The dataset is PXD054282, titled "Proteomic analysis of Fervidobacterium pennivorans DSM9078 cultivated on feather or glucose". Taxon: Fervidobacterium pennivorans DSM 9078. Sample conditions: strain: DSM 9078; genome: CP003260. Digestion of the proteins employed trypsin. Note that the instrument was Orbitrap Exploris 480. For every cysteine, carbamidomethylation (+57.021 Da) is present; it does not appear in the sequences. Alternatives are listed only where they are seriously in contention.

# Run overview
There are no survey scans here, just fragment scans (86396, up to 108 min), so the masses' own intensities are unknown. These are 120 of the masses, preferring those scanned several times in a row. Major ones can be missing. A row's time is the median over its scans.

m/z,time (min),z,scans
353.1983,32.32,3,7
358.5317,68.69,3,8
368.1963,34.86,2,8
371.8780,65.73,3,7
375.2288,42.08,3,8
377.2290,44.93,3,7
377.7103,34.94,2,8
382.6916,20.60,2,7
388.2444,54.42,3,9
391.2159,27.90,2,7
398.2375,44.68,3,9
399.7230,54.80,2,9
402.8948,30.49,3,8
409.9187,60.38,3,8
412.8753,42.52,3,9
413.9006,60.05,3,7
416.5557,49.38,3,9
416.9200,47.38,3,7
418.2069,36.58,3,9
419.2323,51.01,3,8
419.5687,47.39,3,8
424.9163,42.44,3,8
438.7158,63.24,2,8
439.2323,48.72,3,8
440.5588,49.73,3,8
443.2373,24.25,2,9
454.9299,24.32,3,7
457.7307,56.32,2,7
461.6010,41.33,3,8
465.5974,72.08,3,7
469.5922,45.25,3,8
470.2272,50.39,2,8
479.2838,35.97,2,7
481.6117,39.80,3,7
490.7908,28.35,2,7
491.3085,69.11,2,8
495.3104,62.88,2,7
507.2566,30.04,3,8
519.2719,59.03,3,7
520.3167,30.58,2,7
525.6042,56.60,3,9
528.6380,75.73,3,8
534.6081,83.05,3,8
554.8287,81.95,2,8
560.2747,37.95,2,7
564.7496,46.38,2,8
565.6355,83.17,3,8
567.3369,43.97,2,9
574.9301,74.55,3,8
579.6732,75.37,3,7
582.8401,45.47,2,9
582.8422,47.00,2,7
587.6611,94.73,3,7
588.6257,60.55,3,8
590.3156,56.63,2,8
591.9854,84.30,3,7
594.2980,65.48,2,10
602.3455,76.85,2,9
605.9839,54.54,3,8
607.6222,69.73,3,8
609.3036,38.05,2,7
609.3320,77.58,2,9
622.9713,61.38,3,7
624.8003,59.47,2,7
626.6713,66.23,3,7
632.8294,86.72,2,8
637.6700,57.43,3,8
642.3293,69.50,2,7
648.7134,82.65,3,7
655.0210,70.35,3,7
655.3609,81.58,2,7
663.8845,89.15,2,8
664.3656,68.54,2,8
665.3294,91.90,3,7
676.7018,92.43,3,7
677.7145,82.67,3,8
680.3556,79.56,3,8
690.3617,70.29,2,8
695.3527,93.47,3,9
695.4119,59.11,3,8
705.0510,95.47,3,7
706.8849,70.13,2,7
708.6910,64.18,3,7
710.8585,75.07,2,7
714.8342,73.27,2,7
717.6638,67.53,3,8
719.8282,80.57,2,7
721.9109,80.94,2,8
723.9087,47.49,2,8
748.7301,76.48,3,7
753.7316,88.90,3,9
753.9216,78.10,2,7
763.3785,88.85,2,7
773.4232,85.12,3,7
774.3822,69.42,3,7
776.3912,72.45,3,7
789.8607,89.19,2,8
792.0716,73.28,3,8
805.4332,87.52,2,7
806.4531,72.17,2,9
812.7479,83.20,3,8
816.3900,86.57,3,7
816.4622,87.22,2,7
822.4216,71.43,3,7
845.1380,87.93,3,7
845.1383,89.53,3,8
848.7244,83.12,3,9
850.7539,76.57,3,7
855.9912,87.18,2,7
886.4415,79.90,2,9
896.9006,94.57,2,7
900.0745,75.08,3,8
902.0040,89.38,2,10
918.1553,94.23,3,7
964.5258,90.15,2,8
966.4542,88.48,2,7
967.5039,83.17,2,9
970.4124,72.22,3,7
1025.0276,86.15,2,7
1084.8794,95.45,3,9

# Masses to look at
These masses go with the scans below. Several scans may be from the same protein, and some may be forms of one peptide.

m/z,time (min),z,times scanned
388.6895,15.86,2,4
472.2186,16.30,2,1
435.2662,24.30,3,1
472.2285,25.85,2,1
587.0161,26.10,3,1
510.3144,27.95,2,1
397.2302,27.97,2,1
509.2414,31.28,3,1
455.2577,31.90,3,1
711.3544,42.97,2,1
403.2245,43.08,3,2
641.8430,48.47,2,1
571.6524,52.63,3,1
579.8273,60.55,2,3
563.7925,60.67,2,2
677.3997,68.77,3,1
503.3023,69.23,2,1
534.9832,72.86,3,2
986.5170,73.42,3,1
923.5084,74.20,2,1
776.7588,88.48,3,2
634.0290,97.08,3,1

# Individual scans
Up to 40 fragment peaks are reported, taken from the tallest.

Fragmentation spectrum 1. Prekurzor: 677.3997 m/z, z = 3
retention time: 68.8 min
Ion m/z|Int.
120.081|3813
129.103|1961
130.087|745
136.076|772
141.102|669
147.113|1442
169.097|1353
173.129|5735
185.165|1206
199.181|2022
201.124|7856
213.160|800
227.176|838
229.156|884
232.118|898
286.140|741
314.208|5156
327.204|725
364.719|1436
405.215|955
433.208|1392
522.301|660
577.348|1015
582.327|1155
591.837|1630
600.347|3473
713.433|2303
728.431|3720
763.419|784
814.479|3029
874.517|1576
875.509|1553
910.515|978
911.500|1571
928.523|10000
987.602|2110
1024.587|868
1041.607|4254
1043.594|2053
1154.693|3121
Peptide call: IVNIHPSLLPAFPGKDAIK (prob. 0.90)
Fragment ions: 120.08 (imm(F)), 129.10 (y1-H2O), 130.09 (y1-NH3), 141.10 (PA-CO internal), 147.11 (y1), 169.10 (PA internal), 173.13 (SL-CO internal), 185.17 (a2), 199.18 (LL-CO internal), 201.12 (SL internal), 213.16 (b2), 227.18 (LL internal), 314.21 (y3-NH3), 327.20 (b3), 364.72 (y7++), 522.30 (y10++), 577.35 (b5), 582.33 (PGKDAI internal), 728.43 (y7), 874.52 (b8), 875.51 (y8), 928.52 (y9-H2O), 987.60 (b9), 1043.59 (y10)

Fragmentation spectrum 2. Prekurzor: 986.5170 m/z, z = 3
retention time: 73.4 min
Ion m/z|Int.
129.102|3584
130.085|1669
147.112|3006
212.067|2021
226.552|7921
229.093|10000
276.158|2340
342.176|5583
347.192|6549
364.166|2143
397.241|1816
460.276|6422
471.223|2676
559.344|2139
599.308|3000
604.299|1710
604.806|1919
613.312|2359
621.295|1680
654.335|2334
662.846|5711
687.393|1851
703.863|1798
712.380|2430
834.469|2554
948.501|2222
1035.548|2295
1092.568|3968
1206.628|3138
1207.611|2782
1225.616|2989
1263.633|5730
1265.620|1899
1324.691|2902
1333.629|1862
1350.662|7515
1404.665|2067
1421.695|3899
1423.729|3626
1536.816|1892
Peptide call: NNIEQSNKPSIVVLASGNGSNFQVLAEK (prob. 0.99)
Fragment ions: 129.10 (y1-H2O), 130.09 (y1-NH3), 147.11 (y1), 212.07 (b2-NH3), 229.09 (b2), 276.16 (y2), 342.18 (b3), 347.19 (y3), 397.24 (PSIV internal), 460.28 (y4), 471.22 (b4), 559.34 (y5), 604.30 (b11-H2O++), 604.81 (b11-NH3++), 613.31 (b11++), 654.34 (b12-NH3++), 662.85 (b12++), 703.86 (b13-NH3++), 712.38 (b13++), 834.47 (y7), 948.50 (y27+++), 1035.55 (y9), 1092.57 (y10), 1207.61 (b11-H2O), 1225.62 (b11), 1263.63 (y12), 1324.69 (b12), 1333.63 (y13-NH3), 1350.66 (y13), 1404.67 (y14-NH3), 1421.70 (y14)

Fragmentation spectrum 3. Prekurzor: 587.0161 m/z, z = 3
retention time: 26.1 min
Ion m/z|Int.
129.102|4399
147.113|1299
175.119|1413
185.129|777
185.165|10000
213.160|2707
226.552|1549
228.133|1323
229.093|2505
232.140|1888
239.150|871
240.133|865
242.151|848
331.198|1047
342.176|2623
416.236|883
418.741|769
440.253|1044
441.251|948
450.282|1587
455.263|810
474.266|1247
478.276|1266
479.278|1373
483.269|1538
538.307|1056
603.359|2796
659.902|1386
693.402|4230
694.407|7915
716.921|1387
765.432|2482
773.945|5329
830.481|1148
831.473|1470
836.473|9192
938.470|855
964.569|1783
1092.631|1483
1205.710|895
Peptide call: VINNLLQKPHKIEGR (prob. 0.99)
Fragment ions: 175.12 (y1), 185.17 (a2), 213.16 (b2), 228.13 (IN internal), 229.09 (NN internal), 232.14 (y2), 242.15 (LQ internal), 342.18 (INN internal), 418.74 (y7++), 441.25 (b4), 455.26 (INNL internal), 474.27 (y4), 538.31 (y9-NH3++), 603.36 (y10++), 659.90 (y11++), 716.92 (y12++), 765.43 (y13-NH3++), 773.95 (y13++), 830.48 (y14++), 836.47 (y7), 964.57 (y8), 1092.63 (y9), 1205.71 (y10)

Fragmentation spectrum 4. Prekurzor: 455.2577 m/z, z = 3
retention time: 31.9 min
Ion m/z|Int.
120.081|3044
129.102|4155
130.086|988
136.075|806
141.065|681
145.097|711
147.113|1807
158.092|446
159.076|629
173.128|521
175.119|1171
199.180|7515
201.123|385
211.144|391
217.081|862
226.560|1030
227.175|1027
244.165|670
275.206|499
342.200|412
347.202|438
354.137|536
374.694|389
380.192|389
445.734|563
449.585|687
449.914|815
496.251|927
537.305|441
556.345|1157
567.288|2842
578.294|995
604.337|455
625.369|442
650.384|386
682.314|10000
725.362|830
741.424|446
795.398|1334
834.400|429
Peptide call: RYFRPELINR (prob. 0.75)
Fragment ions: 120.08 (imm(F)), 136.08 (imm(Y)), 158.09 (y1-NH3), 175.12 (y1), 449.59 (precursor-NH3+++), 604.34 (y9++), 741.42 (y6)
Probable co-eluting peptide: LIDATYGR [z=2] - 227.18 (b2), 342.20 (b3), 496.25 (y4), 567.29 (y5), 682.31 (y6), 795.40 (y7)

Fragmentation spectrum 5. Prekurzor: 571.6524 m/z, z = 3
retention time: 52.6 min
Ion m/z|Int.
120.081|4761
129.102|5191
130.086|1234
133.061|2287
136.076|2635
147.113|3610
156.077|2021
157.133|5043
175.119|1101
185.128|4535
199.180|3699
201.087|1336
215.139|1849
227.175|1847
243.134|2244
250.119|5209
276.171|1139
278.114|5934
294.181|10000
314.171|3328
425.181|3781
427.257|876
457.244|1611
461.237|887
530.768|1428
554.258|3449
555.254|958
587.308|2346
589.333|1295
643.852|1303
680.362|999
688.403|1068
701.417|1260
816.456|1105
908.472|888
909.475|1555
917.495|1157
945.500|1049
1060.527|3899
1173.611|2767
Peptide call: LAELIIDEQVKEGQK (prob. 0.99)
Fragment ions: 129.10 (y1-H2O), 130.09 (y1-NH3), 147.11 (y1), 157.13 (a2), 185.13 (b2), 314.17 (b3), 427.26 (b4), 461.24 (y4), 530.77 (y9++), 587.31 (y10++), 589.33 (y5), 643.85 (y11++), 688.40 (y6), 816.46 (y7), 945.50 (y8), 1060.53 (y9), 1173.61 (y10)

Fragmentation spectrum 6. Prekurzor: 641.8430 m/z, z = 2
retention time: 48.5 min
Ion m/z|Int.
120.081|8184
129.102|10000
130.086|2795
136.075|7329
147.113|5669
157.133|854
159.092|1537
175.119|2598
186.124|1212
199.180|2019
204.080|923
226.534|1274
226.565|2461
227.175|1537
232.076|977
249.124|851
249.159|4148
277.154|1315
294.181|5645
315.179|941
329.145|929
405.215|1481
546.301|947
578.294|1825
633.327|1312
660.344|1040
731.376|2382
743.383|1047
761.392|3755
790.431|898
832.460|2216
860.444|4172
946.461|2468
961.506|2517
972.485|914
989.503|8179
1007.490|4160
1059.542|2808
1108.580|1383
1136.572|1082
Peptide call: RLFENTVEFK (prob. 0.95)
Fragment ions: 120.08 (imm(F)), 129.10 (y1-H2O), 130.09 (y1-NH3), 147.11 (y1), 277.15 (y2-NH3), 294.18 (y2), 405.22 (y3-H2O), 546.30 (b4), 633.33 (precursor-NH3++), 660.34 (b5), 743.38 (b6-H2O), 761.39 (b6), 961.51 (a8), 972.49 (b8-NH3), 989.50 (b8), 1108.58 (a9), 1136.57 (b9)

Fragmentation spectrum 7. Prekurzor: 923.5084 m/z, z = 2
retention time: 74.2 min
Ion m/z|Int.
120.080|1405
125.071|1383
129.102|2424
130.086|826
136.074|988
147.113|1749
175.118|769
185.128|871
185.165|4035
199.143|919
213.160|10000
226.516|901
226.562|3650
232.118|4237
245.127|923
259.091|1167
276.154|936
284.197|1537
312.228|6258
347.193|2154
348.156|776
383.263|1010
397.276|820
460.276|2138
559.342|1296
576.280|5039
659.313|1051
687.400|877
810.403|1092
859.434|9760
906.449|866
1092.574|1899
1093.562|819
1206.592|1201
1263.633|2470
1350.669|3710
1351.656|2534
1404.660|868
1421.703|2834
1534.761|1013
Against scan 2, the neutral mass is about 1111.53 Da lighter. The peaks in common include scan 2's y2, y3, y4, y5, y10, y12, y13 and y14. Shifted by that mass: that scan's b12 to 213.16 (b2 here).
Peptide call: IVVLASGNGSNFQVLAEK (prob. 0.99)
Fragment ions: 120.08 (imm(F)), 129.10 (y1-H2O), 130.09 (y1-NH3), 147.11 (y1), 185.13 (LA internal), 185.17 (a2), 199.14 (VV internal), 213.16 (b2), 276.15 (y2), 284.20 (VLA internal), 312.23 (b3), 347.19 (y3), 383.26 (VVLA internal), 460.28 (y4), 559.34 (y5), 687.40 (y6), 1092.57 (y10), 1263.63 (y12), 1350.67 (y13), 1404.66 (y14-NH3), 1421.70 (y14)

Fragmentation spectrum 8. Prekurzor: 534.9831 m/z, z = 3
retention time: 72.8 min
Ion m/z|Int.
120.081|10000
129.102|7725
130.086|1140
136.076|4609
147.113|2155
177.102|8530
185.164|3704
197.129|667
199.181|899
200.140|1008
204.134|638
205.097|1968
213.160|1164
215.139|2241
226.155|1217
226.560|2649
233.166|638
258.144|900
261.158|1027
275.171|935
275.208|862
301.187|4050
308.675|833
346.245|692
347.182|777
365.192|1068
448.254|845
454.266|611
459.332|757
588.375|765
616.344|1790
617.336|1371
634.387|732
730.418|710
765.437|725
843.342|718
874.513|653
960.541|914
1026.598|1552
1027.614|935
Against scan 1, this peptide measures about 427.25 Da lighter. Shared peaks include that scan's b2, b8 and y1. Moved by the same mass, divided by the ion's charge: scan 1's y7 to 301.19 (y3 here), y8 to 448.25 (y4 here), y10 to 616.34 (y6 here), y10++ to 308.68 (y6++ here).
Peptide call: IVNIHPSLLPAFPGK (prob. 0.99)
Fragment ions: 120.08 (imm(F)), 129.10 (y1-H2O), 130.09 (y1-NH3), 147.11 (y1), 185.16 (a2), 204.13 (y2), 213.16 (b2), 301.19 (y3), 308.68 (y6++), 365.19 (NIH internal), 448.25 (y4), 616.34 (y6), 874.51 (b8), 1026.60 (y10)

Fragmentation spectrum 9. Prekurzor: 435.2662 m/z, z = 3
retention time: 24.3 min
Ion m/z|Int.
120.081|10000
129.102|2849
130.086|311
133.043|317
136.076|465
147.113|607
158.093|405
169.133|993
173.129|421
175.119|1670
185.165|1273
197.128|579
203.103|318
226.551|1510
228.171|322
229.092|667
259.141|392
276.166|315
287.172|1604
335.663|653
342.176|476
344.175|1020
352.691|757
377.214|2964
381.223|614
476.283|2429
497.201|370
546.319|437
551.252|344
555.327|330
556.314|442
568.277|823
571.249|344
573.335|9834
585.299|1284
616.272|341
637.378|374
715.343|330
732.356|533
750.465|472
Against scan 3, the neutral mass is about 455.25 Da lighter. Shifted by that mass, divided by the ion's charge: that scan's y7 to 381.22 (y3 here), y9 to 637.38 (y5 here), y10 to 750.47 (y6 here), y13++ to 546.32 (y9++ here).
Peptide call: VINNLLQKPHK (prob. 0.90)
Fragment ions: 129.10 (y1-H2O), 130.09 (y1-NH3), 147.11 (y1), 185.17 (a2), 381.22 (y3), 546.32 (y9++), 637.38 (y5), 750.47 (y6)
Probable co-eluting peptide: VKENNFPVTTR [z=3] - 175.12 (y1), 228.17 (b2), 276.17 (y2), 377.21 (y3), 476.28 (y4), 573.34 (y5), 585.30 (b5)

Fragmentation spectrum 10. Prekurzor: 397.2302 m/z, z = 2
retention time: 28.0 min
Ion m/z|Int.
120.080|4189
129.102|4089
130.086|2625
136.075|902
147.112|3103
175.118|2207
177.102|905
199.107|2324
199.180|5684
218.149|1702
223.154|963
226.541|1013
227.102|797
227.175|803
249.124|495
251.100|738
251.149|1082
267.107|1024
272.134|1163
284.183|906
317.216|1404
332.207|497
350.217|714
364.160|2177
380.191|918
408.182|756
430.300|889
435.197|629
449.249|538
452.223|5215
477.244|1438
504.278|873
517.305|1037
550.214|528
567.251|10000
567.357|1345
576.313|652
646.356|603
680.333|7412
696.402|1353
Peptide call: PEHIVAK (prob. 0.99)
Fragment ions: 129.10 (y1-H2O), 130.09 (y1-NH3), 147.11 (y1), 199.11 (a2), 218.15 (y2), 227.10 (b2), 284.18 (y5++), 317.22 (y3), 350.22 (HIV internal), 364.16 (b3), 380.19 (EHI internal), 430.30 (y4), 449.25 (a4), 477.24 (b4), 567.36 (y5), 576.31 (b5), 696.40 (y6)

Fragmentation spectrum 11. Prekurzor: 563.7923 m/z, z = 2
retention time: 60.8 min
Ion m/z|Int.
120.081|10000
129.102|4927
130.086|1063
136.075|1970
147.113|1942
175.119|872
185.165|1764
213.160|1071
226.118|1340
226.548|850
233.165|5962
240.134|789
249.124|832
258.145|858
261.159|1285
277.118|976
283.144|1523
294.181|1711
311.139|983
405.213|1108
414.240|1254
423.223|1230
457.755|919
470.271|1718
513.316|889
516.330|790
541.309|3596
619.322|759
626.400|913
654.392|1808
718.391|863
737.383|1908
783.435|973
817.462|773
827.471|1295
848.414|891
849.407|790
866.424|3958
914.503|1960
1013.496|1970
Peptide call: LFENTVEFK (prob. 0.99)
Fragment ions: 120.08 (imm(F)), 129.10 (y1-H2O), 130.09 (y1-NH3), 147.11 (y1), 233.17 (a2), 249.12 (FE-CO internal), 261.16 (b2), 277.12 (FE internal), 294.18 (y2), 405.21 (y3-H2O), 423.22 (y3), 737.38 (y6), 848.41 (y7-H2O), 866.42 (y7), 1013.50 (y8)

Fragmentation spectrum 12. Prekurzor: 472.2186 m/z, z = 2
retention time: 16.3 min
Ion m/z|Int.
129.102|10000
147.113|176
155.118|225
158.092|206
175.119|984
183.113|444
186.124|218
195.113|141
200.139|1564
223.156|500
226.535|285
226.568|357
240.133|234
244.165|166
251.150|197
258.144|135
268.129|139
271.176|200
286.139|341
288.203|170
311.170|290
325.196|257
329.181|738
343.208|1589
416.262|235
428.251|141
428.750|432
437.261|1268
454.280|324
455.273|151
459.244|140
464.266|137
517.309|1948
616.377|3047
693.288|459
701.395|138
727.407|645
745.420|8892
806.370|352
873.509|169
Peptide call: HIEEEMR (prob. 0.90)
Fragment ions: 158.09 (y1-NH3), 175.12 (y1), 223.16 (a2), 251.15 (b2), 693.29 (y5), 806.37 (y6)

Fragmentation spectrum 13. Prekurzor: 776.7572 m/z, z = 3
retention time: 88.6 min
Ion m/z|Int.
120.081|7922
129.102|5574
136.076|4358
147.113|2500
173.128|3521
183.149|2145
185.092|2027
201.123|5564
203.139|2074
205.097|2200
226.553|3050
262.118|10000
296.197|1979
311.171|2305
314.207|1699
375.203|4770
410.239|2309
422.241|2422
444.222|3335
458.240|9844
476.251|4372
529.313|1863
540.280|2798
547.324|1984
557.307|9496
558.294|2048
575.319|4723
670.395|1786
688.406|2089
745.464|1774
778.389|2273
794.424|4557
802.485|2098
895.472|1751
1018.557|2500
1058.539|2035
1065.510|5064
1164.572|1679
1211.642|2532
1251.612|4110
Peptide call: VTGITIHFVDAGVDTGPIIFQK (prob. 0.85)
Fragment ions: 120.08 (imm(F)), 129.10 (y1-H2O), 147.11 (y1), 173.13 (a2), 201.12 (b2), 422.24 (y3), 745.46 (y6), 802.49 (y7), 1018.56 (y9), 1211.64 (b12)

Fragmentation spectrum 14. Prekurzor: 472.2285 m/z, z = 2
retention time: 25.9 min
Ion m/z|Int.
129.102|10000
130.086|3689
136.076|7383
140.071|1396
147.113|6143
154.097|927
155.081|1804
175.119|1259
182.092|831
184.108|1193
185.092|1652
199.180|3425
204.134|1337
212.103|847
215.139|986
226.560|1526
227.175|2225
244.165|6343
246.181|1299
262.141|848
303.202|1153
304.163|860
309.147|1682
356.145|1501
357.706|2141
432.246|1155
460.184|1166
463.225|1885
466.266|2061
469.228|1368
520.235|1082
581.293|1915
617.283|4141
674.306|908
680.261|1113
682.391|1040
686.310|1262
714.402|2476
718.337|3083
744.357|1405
Peptide call: QAYDYGVK (prob. 0.99)
Fragment ions: 129.10 (y1-H2O), 130.09 (y1-NH3), 136.08 (imm(Y)), 147.11 (y1), 182.09 (b2-H2O), 246.18 (y2), 303.20 (y3), 460.18 (b4-H2O), 463.23 (precursor-H2O++), 466.27 (y4), 581.29 (y5), 680.26 (b6-H2O), 744.36 (y6)

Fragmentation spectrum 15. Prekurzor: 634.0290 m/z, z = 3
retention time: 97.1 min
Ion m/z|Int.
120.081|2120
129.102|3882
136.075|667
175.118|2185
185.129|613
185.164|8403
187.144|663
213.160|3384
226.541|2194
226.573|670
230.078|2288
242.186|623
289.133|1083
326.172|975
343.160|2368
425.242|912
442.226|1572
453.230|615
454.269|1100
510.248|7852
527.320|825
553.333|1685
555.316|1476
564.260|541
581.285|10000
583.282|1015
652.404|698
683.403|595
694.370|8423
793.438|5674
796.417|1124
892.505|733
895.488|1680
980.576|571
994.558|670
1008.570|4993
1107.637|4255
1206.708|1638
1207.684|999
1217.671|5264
Peptide call: VINDLKPDLVVLAGFMR (prob. 0.99)
Fragment ions: 120.08 (imm(F)), 175.12 (y1), 185.13 (LA internal), 185.16 (a2), 213.16 (b2), 230.08 (ND internal), 242.19 (LK internal), 289.13 (y2-NH3), 326.17 (PDL internal), 343.16 (IND internal), 425.24 (PDLV internal), 442.23 (b4), 453.23 (y3), 510.25 (y4), 527.32 (a5), 555.32 (b5), 564.26 (y5-NH3), 581.29 (y5), 683.40 (b6), 694.37 (y6), 793.44 (y7), 892.51 (y8), 895.49 (b8), 980.58 (a9), 1008.57 (b9), 1107.64 (b10), 1206.71 (b11), 1217.67 (y11)

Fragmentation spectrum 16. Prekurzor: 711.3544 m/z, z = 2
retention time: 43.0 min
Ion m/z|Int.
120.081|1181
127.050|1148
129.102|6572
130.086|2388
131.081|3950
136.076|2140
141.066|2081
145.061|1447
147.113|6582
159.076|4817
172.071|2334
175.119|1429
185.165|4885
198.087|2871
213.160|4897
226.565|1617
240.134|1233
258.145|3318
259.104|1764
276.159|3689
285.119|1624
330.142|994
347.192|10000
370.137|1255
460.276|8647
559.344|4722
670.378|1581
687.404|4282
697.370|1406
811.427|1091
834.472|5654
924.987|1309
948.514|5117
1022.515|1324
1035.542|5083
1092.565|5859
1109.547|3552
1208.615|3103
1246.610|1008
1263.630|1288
Relative to scan 7, the neutral mass is about 424.31 Da lighter. Shared peaks include scan 7's y1, y3, y4, y5, y6, y10 and y12.
Peptide call: ASGNGSNFQVLAEK (prob. 0.99)
Fragment ions: 120.08 (imm(F)), 127.05 (SG-H2O internal), 129.10 (y1-H2O), 130.09 (y1-NH3), 131.08 (a2), 141.07 (b2-H2O), 145.06 (SG internal), 147.11 (y1), 159.08 (b2), 172.07 (GN internal), 185.17 (VL-CO internal), 198.09 (b3-H2O), 213.16 (VL internal), 258.15 (y2-H2O), 259.10 (SGN internal), 330.14 (b4), 347.19 (y3), 370.14 (b5-NH3), 460.28 (y4), 559.34 (y5), 670.38 (y6-NH3), 687.40 (y6), 834.47 (y7), 948.51 (y8), 1035.54 (y9), 1092.57 (y10), 1246.61 (y12-NH3), 1263.63 (y12)

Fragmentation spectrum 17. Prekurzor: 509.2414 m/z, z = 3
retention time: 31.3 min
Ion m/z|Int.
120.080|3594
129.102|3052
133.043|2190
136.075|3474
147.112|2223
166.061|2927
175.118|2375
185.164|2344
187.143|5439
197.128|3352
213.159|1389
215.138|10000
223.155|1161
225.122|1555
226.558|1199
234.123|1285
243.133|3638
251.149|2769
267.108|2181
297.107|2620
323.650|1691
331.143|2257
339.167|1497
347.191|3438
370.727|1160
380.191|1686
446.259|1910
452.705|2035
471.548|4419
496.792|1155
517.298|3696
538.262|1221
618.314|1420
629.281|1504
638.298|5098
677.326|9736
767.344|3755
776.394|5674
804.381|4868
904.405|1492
Peptide call: IHELEHENYWR (prob. 0.90)
Fragment ions: 136.08 (imm(Y)), 175.12 (y1), 223.16 (a2), 251.15 (b2), 380.19 (b3), 452.71 (y6++), 471.55 (y10+++), 629.28 (y9-H2O++), 638.30 (y4), 767.34 (y5), 904.41 (y6)

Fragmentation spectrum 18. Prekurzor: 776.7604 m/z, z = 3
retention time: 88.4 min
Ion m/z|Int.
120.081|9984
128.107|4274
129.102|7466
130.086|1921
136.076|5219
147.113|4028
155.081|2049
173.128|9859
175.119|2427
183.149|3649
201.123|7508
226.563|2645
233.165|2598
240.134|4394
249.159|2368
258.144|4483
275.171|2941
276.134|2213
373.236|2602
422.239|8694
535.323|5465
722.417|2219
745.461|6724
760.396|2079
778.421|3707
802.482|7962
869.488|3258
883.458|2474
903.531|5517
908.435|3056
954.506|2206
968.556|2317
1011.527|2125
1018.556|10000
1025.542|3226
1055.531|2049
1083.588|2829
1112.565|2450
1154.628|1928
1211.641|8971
Same precursor as scan 13 and at about the same time. Shared peaks include that scan's b2, b12, y1, y3, y6, y7 and y9.
Peptide call: VTGITIHFVDAGVDTGPIIFQK (prob. 0.99)
Fragment ions: 120.08 (imm(F)), 129.10 (y1-H2O), 130.09 (y1-NH3), 147.11 (y1), 155.08 (GP internal), 173.13 (a2), 201.12 (b2), 240.13 (b3-H2O), 258.14 (b3), 275.17 (y2), 276.13 (FQ internal), 373.24 (y6++), 422.24 (y3), 535.32 (y4), 722.42 (b7), 745.46 (y6), 802.48 (y7), 869.49 (b8), 903.53 (y8), 968.56 (b9), 1018.56 (y9), 1083.59 (b10), 1154.63 (b11), 1211.64 (b12)

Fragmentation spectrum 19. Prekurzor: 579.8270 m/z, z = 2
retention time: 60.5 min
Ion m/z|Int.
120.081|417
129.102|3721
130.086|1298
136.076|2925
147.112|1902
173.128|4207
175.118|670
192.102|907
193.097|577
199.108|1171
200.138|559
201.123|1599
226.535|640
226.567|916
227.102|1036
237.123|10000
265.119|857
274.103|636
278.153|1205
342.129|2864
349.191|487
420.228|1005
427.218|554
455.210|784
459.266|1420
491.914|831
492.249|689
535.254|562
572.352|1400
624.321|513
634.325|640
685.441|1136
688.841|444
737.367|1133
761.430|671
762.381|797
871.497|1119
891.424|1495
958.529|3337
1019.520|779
Peptide call: SLSGELIANVR (prob. 0.99)
Fragment ions: 173.13 (a2), 175.12 (y1), 201.12 (b2), 274.10 (SGE internal), 459.27 (y4), 572.35 (y5), 871.50 (y8), 958.53 (y9)
Probable co-eluting peptide: TYPEDLKEQVDAAMK [z=3] - 147.11 (y1), 265.12 (b2), 278.15 (y2), 349.19 (y3), 420.23 (y4), 535.25 (y5), 634.33 (y6), 762.38 (y7), 891.42 (y8), 1019.52 (y9)

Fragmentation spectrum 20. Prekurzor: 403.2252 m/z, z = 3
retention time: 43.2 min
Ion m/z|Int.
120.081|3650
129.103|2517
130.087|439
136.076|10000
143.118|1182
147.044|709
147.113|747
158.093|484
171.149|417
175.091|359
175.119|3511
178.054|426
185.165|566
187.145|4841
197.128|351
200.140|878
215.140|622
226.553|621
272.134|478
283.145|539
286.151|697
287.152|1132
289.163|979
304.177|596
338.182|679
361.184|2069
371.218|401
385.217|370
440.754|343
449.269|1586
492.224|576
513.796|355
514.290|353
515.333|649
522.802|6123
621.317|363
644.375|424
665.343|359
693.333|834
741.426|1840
Peptide call: YFRPELINR (prob. 0.99)
Fragment ions: 120.08 (imm(F)), 136.08 (imm(Y)), 158.09 (y1-NH3), 175.12 (y1), 272.13 (y2-NH3), 283.15 (a2), 289.16 (y2), 304.18 (FR internal), 371.22 (y6++), 385.22 (y3-NH3), 440.75 (y7-NH3++), 449.27 (y7++), 513.80 (y8-H2O++), 514.29 (y8-NH3++), 515.33 (y4), 522.80 (y8++), 644.38 (y5), 665.34 (a5), 693.33 (b5), 741.43 (y6)

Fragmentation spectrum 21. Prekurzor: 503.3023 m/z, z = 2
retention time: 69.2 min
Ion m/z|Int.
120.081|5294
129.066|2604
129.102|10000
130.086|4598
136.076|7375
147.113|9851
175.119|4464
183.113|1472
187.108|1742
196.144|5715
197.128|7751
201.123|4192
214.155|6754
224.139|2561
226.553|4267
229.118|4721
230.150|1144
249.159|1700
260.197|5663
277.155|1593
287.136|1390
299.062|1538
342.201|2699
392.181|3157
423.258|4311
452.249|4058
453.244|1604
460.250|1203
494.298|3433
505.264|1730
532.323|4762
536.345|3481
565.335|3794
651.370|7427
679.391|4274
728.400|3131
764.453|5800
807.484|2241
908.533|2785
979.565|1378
Peptide call: QIIDIYLK (prob. 0.99)
Fragment ions: 129.10 (y1-H2O), 130.09 (y1-NH3), 136.08 (imm(Y)), 147.11 (y1), 214.16 (a2), 224.14 (b2-H2O), 249.16 (IY-CO internal), 260.20 (y2), 277.16 (IY internal), 342.20 (IID internal), 392.18 (DIY internal), 423.26 (y3), 452.25 (b4-H2O), 494.30 (precursor-H2O++), 505.26 (IDIY internal), 536.35 (y4), 565.34 (b5-H2O), 651.37 (y5), 728.40 (b6-H2O), 764.45 (y6)
Probable co-eluting peptide: LDDVSATKFPIFR [z=3] - 175.12 (y1), 229.12 (b2), 532.32 (y4), 679.39 (y5), 807.48 (y6), 908.53 (y7), 979.57 (y8)

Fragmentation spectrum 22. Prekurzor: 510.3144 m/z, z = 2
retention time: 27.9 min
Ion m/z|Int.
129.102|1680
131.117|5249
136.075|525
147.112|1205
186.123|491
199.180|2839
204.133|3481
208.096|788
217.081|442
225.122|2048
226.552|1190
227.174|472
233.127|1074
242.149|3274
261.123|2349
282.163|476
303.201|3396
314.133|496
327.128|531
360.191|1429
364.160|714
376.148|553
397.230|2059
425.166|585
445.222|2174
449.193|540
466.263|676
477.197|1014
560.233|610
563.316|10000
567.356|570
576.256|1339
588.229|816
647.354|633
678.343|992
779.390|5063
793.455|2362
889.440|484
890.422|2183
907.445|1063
Peptide call: IIPEHIVAK (prob. 0.90)
Fragment ions: 129.10 (y1-H2O), 147.11 (y1), 199.18 (a2), 227.17 (b2), 397.23 (y7++), 567.36 (y5), 793.46 (y7)
Probable co-eluting peptide: IQTDPYVGK [z=2] - 204.13 (y2), 242.15 (b2), 303.20 (y3), 466.26 (y4), 563.32 (y5), 678.34 (y6), 779.39 (y7), 907.45 (y8)

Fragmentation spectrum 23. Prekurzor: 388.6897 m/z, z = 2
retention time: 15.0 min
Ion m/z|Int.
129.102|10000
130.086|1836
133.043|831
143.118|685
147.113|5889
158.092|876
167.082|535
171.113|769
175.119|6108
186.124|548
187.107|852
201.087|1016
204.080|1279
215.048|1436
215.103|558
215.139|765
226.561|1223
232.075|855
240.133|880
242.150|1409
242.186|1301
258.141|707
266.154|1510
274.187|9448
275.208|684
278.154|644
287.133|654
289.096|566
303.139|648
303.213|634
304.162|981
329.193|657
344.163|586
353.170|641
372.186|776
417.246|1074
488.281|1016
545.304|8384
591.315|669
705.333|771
Peptide call: ACGAIER (prob. 0.99)
Fragment ions: 133.04 (imm(C(cam))), 158.09 (y1-NH3), 175.12 (y1), 204.08 (a2), 232.08 (b2), 242.15 (GAI internal), 287.13 (y2-NH3), 289.10 (b3), 304.16 (y2), 344.16 (y6-H2O++), 353.17 (y6++), 417.25 (y3), 488.28 (y4), 545.30 (y5), 705.33 (y6)

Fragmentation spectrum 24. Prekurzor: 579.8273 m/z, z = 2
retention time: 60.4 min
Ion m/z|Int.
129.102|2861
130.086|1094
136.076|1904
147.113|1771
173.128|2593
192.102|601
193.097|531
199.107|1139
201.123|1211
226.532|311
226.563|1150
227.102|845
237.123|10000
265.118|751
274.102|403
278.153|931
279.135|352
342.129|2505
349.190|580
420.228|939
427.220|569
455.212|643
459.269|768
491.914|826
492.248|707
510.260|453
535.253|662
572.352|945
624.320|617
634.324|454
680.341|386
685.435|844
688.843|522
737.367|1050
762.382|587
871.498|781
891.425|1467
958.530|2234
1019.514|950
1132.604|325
The same precursor as scan 19 and at about the same time. Recurring here: that scan's b2, y4, y5, y8 and y9.
Peptide call: SLSGELIANVR (prob. 0.99)
Fragment ions: 173.13 (a2), 201.12 (b2), 459.27 (y4), 572.35 (y5), 685.44 (y6), 871.50 (y8), 958.53 (y9)
Probable co-eluting peptide: TYPEDLKEQVDAAMK [z=3] - 147.11 (y1), 265.12 (b2), 278.15 (y2), 349.19 (y3), 420.23 (y4), 535.25 (y5), 634.32 (y6), 762.38 (y7), 891.43 (y8), 1019.51 (y9), 1132.60 (y10)

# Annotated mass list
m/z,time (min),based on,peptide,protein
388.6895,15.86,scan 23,ACGAIER,purN
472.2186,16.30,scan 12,HIEEEMR,"ATPase with chaperone activity, ATP-binding subunit (H9UA35)"
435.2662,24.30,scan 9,VINNLLQKPHK,purN
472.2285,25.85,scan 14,QAYDYGVK,purN
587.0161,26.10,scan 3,VINNLLQKPHKIEGR,purN
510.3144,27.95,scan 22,IIPEHIVAK,purN
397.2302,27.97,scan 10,PEHIVAK,purN
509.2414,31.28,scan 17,IHELEHENYWR,purN
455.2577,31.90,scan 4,RYFRPELINR (uncertain),"ATPase with chaperone activity, ATP-binding subunit (H9UA35), if the peptide is right"
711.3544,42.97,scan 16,ASGNGSNFQVLAEK,purN
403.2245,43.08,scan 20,YFRPELINR,"ATPase with chaperone activity, ATP-binding subunit (H9UA35)"
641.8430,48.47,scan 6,RLFENTVEFK,"ATPase with chaperone activity, ATP-binding subunit (H9UA35)"
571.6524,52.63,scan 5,LAELIIDEQVKEGQK,"ATPase with chaperone activity, ATP-binding subunit (H9UA35)"
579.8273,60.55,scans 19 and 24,SLSGELIANVR,purN
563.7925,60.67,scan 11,LFENTVEFK,"ATPase with chaperone activity, ATP-binding subunit (H9UA35)"
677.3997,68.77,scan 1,IVNIHPSLLPAFPGKDAIK,purN
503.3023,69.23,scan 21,QIIDIYLK,"ATPase with chaperone activity, ATP-binding subunit (H9UA35)"
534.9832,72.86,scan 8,IVNIHPSLLPAFPGK,purN
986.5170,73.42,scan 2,NNIEQSNKPSIVVLASGNGSNFQVLAEK,purN
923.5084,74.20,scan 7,IVVLASGNGSNFQVLAEK,purN
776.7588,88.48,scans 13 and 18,VTGITIHFVDAGVDTGPIIFQK,purN
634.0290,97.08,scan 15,VINDLKPDLVVLAGFMR,purN

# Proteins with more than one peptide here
- Scans 1, 2, 3, 7, 8, 9, 10, 13, 14, 15, 16, 17, 18, 19, 22, 23 and 24: 15 peptides of Phosphoribosylglycinamide formyltransferase (purN, H9UES1). These scans cover residues 2-40, 47-53, 75-100, 105-153 and 170-195 of its 201 residues.
- Scans 5, 6, 11, 12, 20 and 21: 6 peptides of ATPase with chaperone activity, ATP-binding subunit (Ferpe_0227, H9UA35). These scans cover residues 620-626, 628-636, 653-660 and 699-723 of its 739 residues. Scan 4 may belong here too.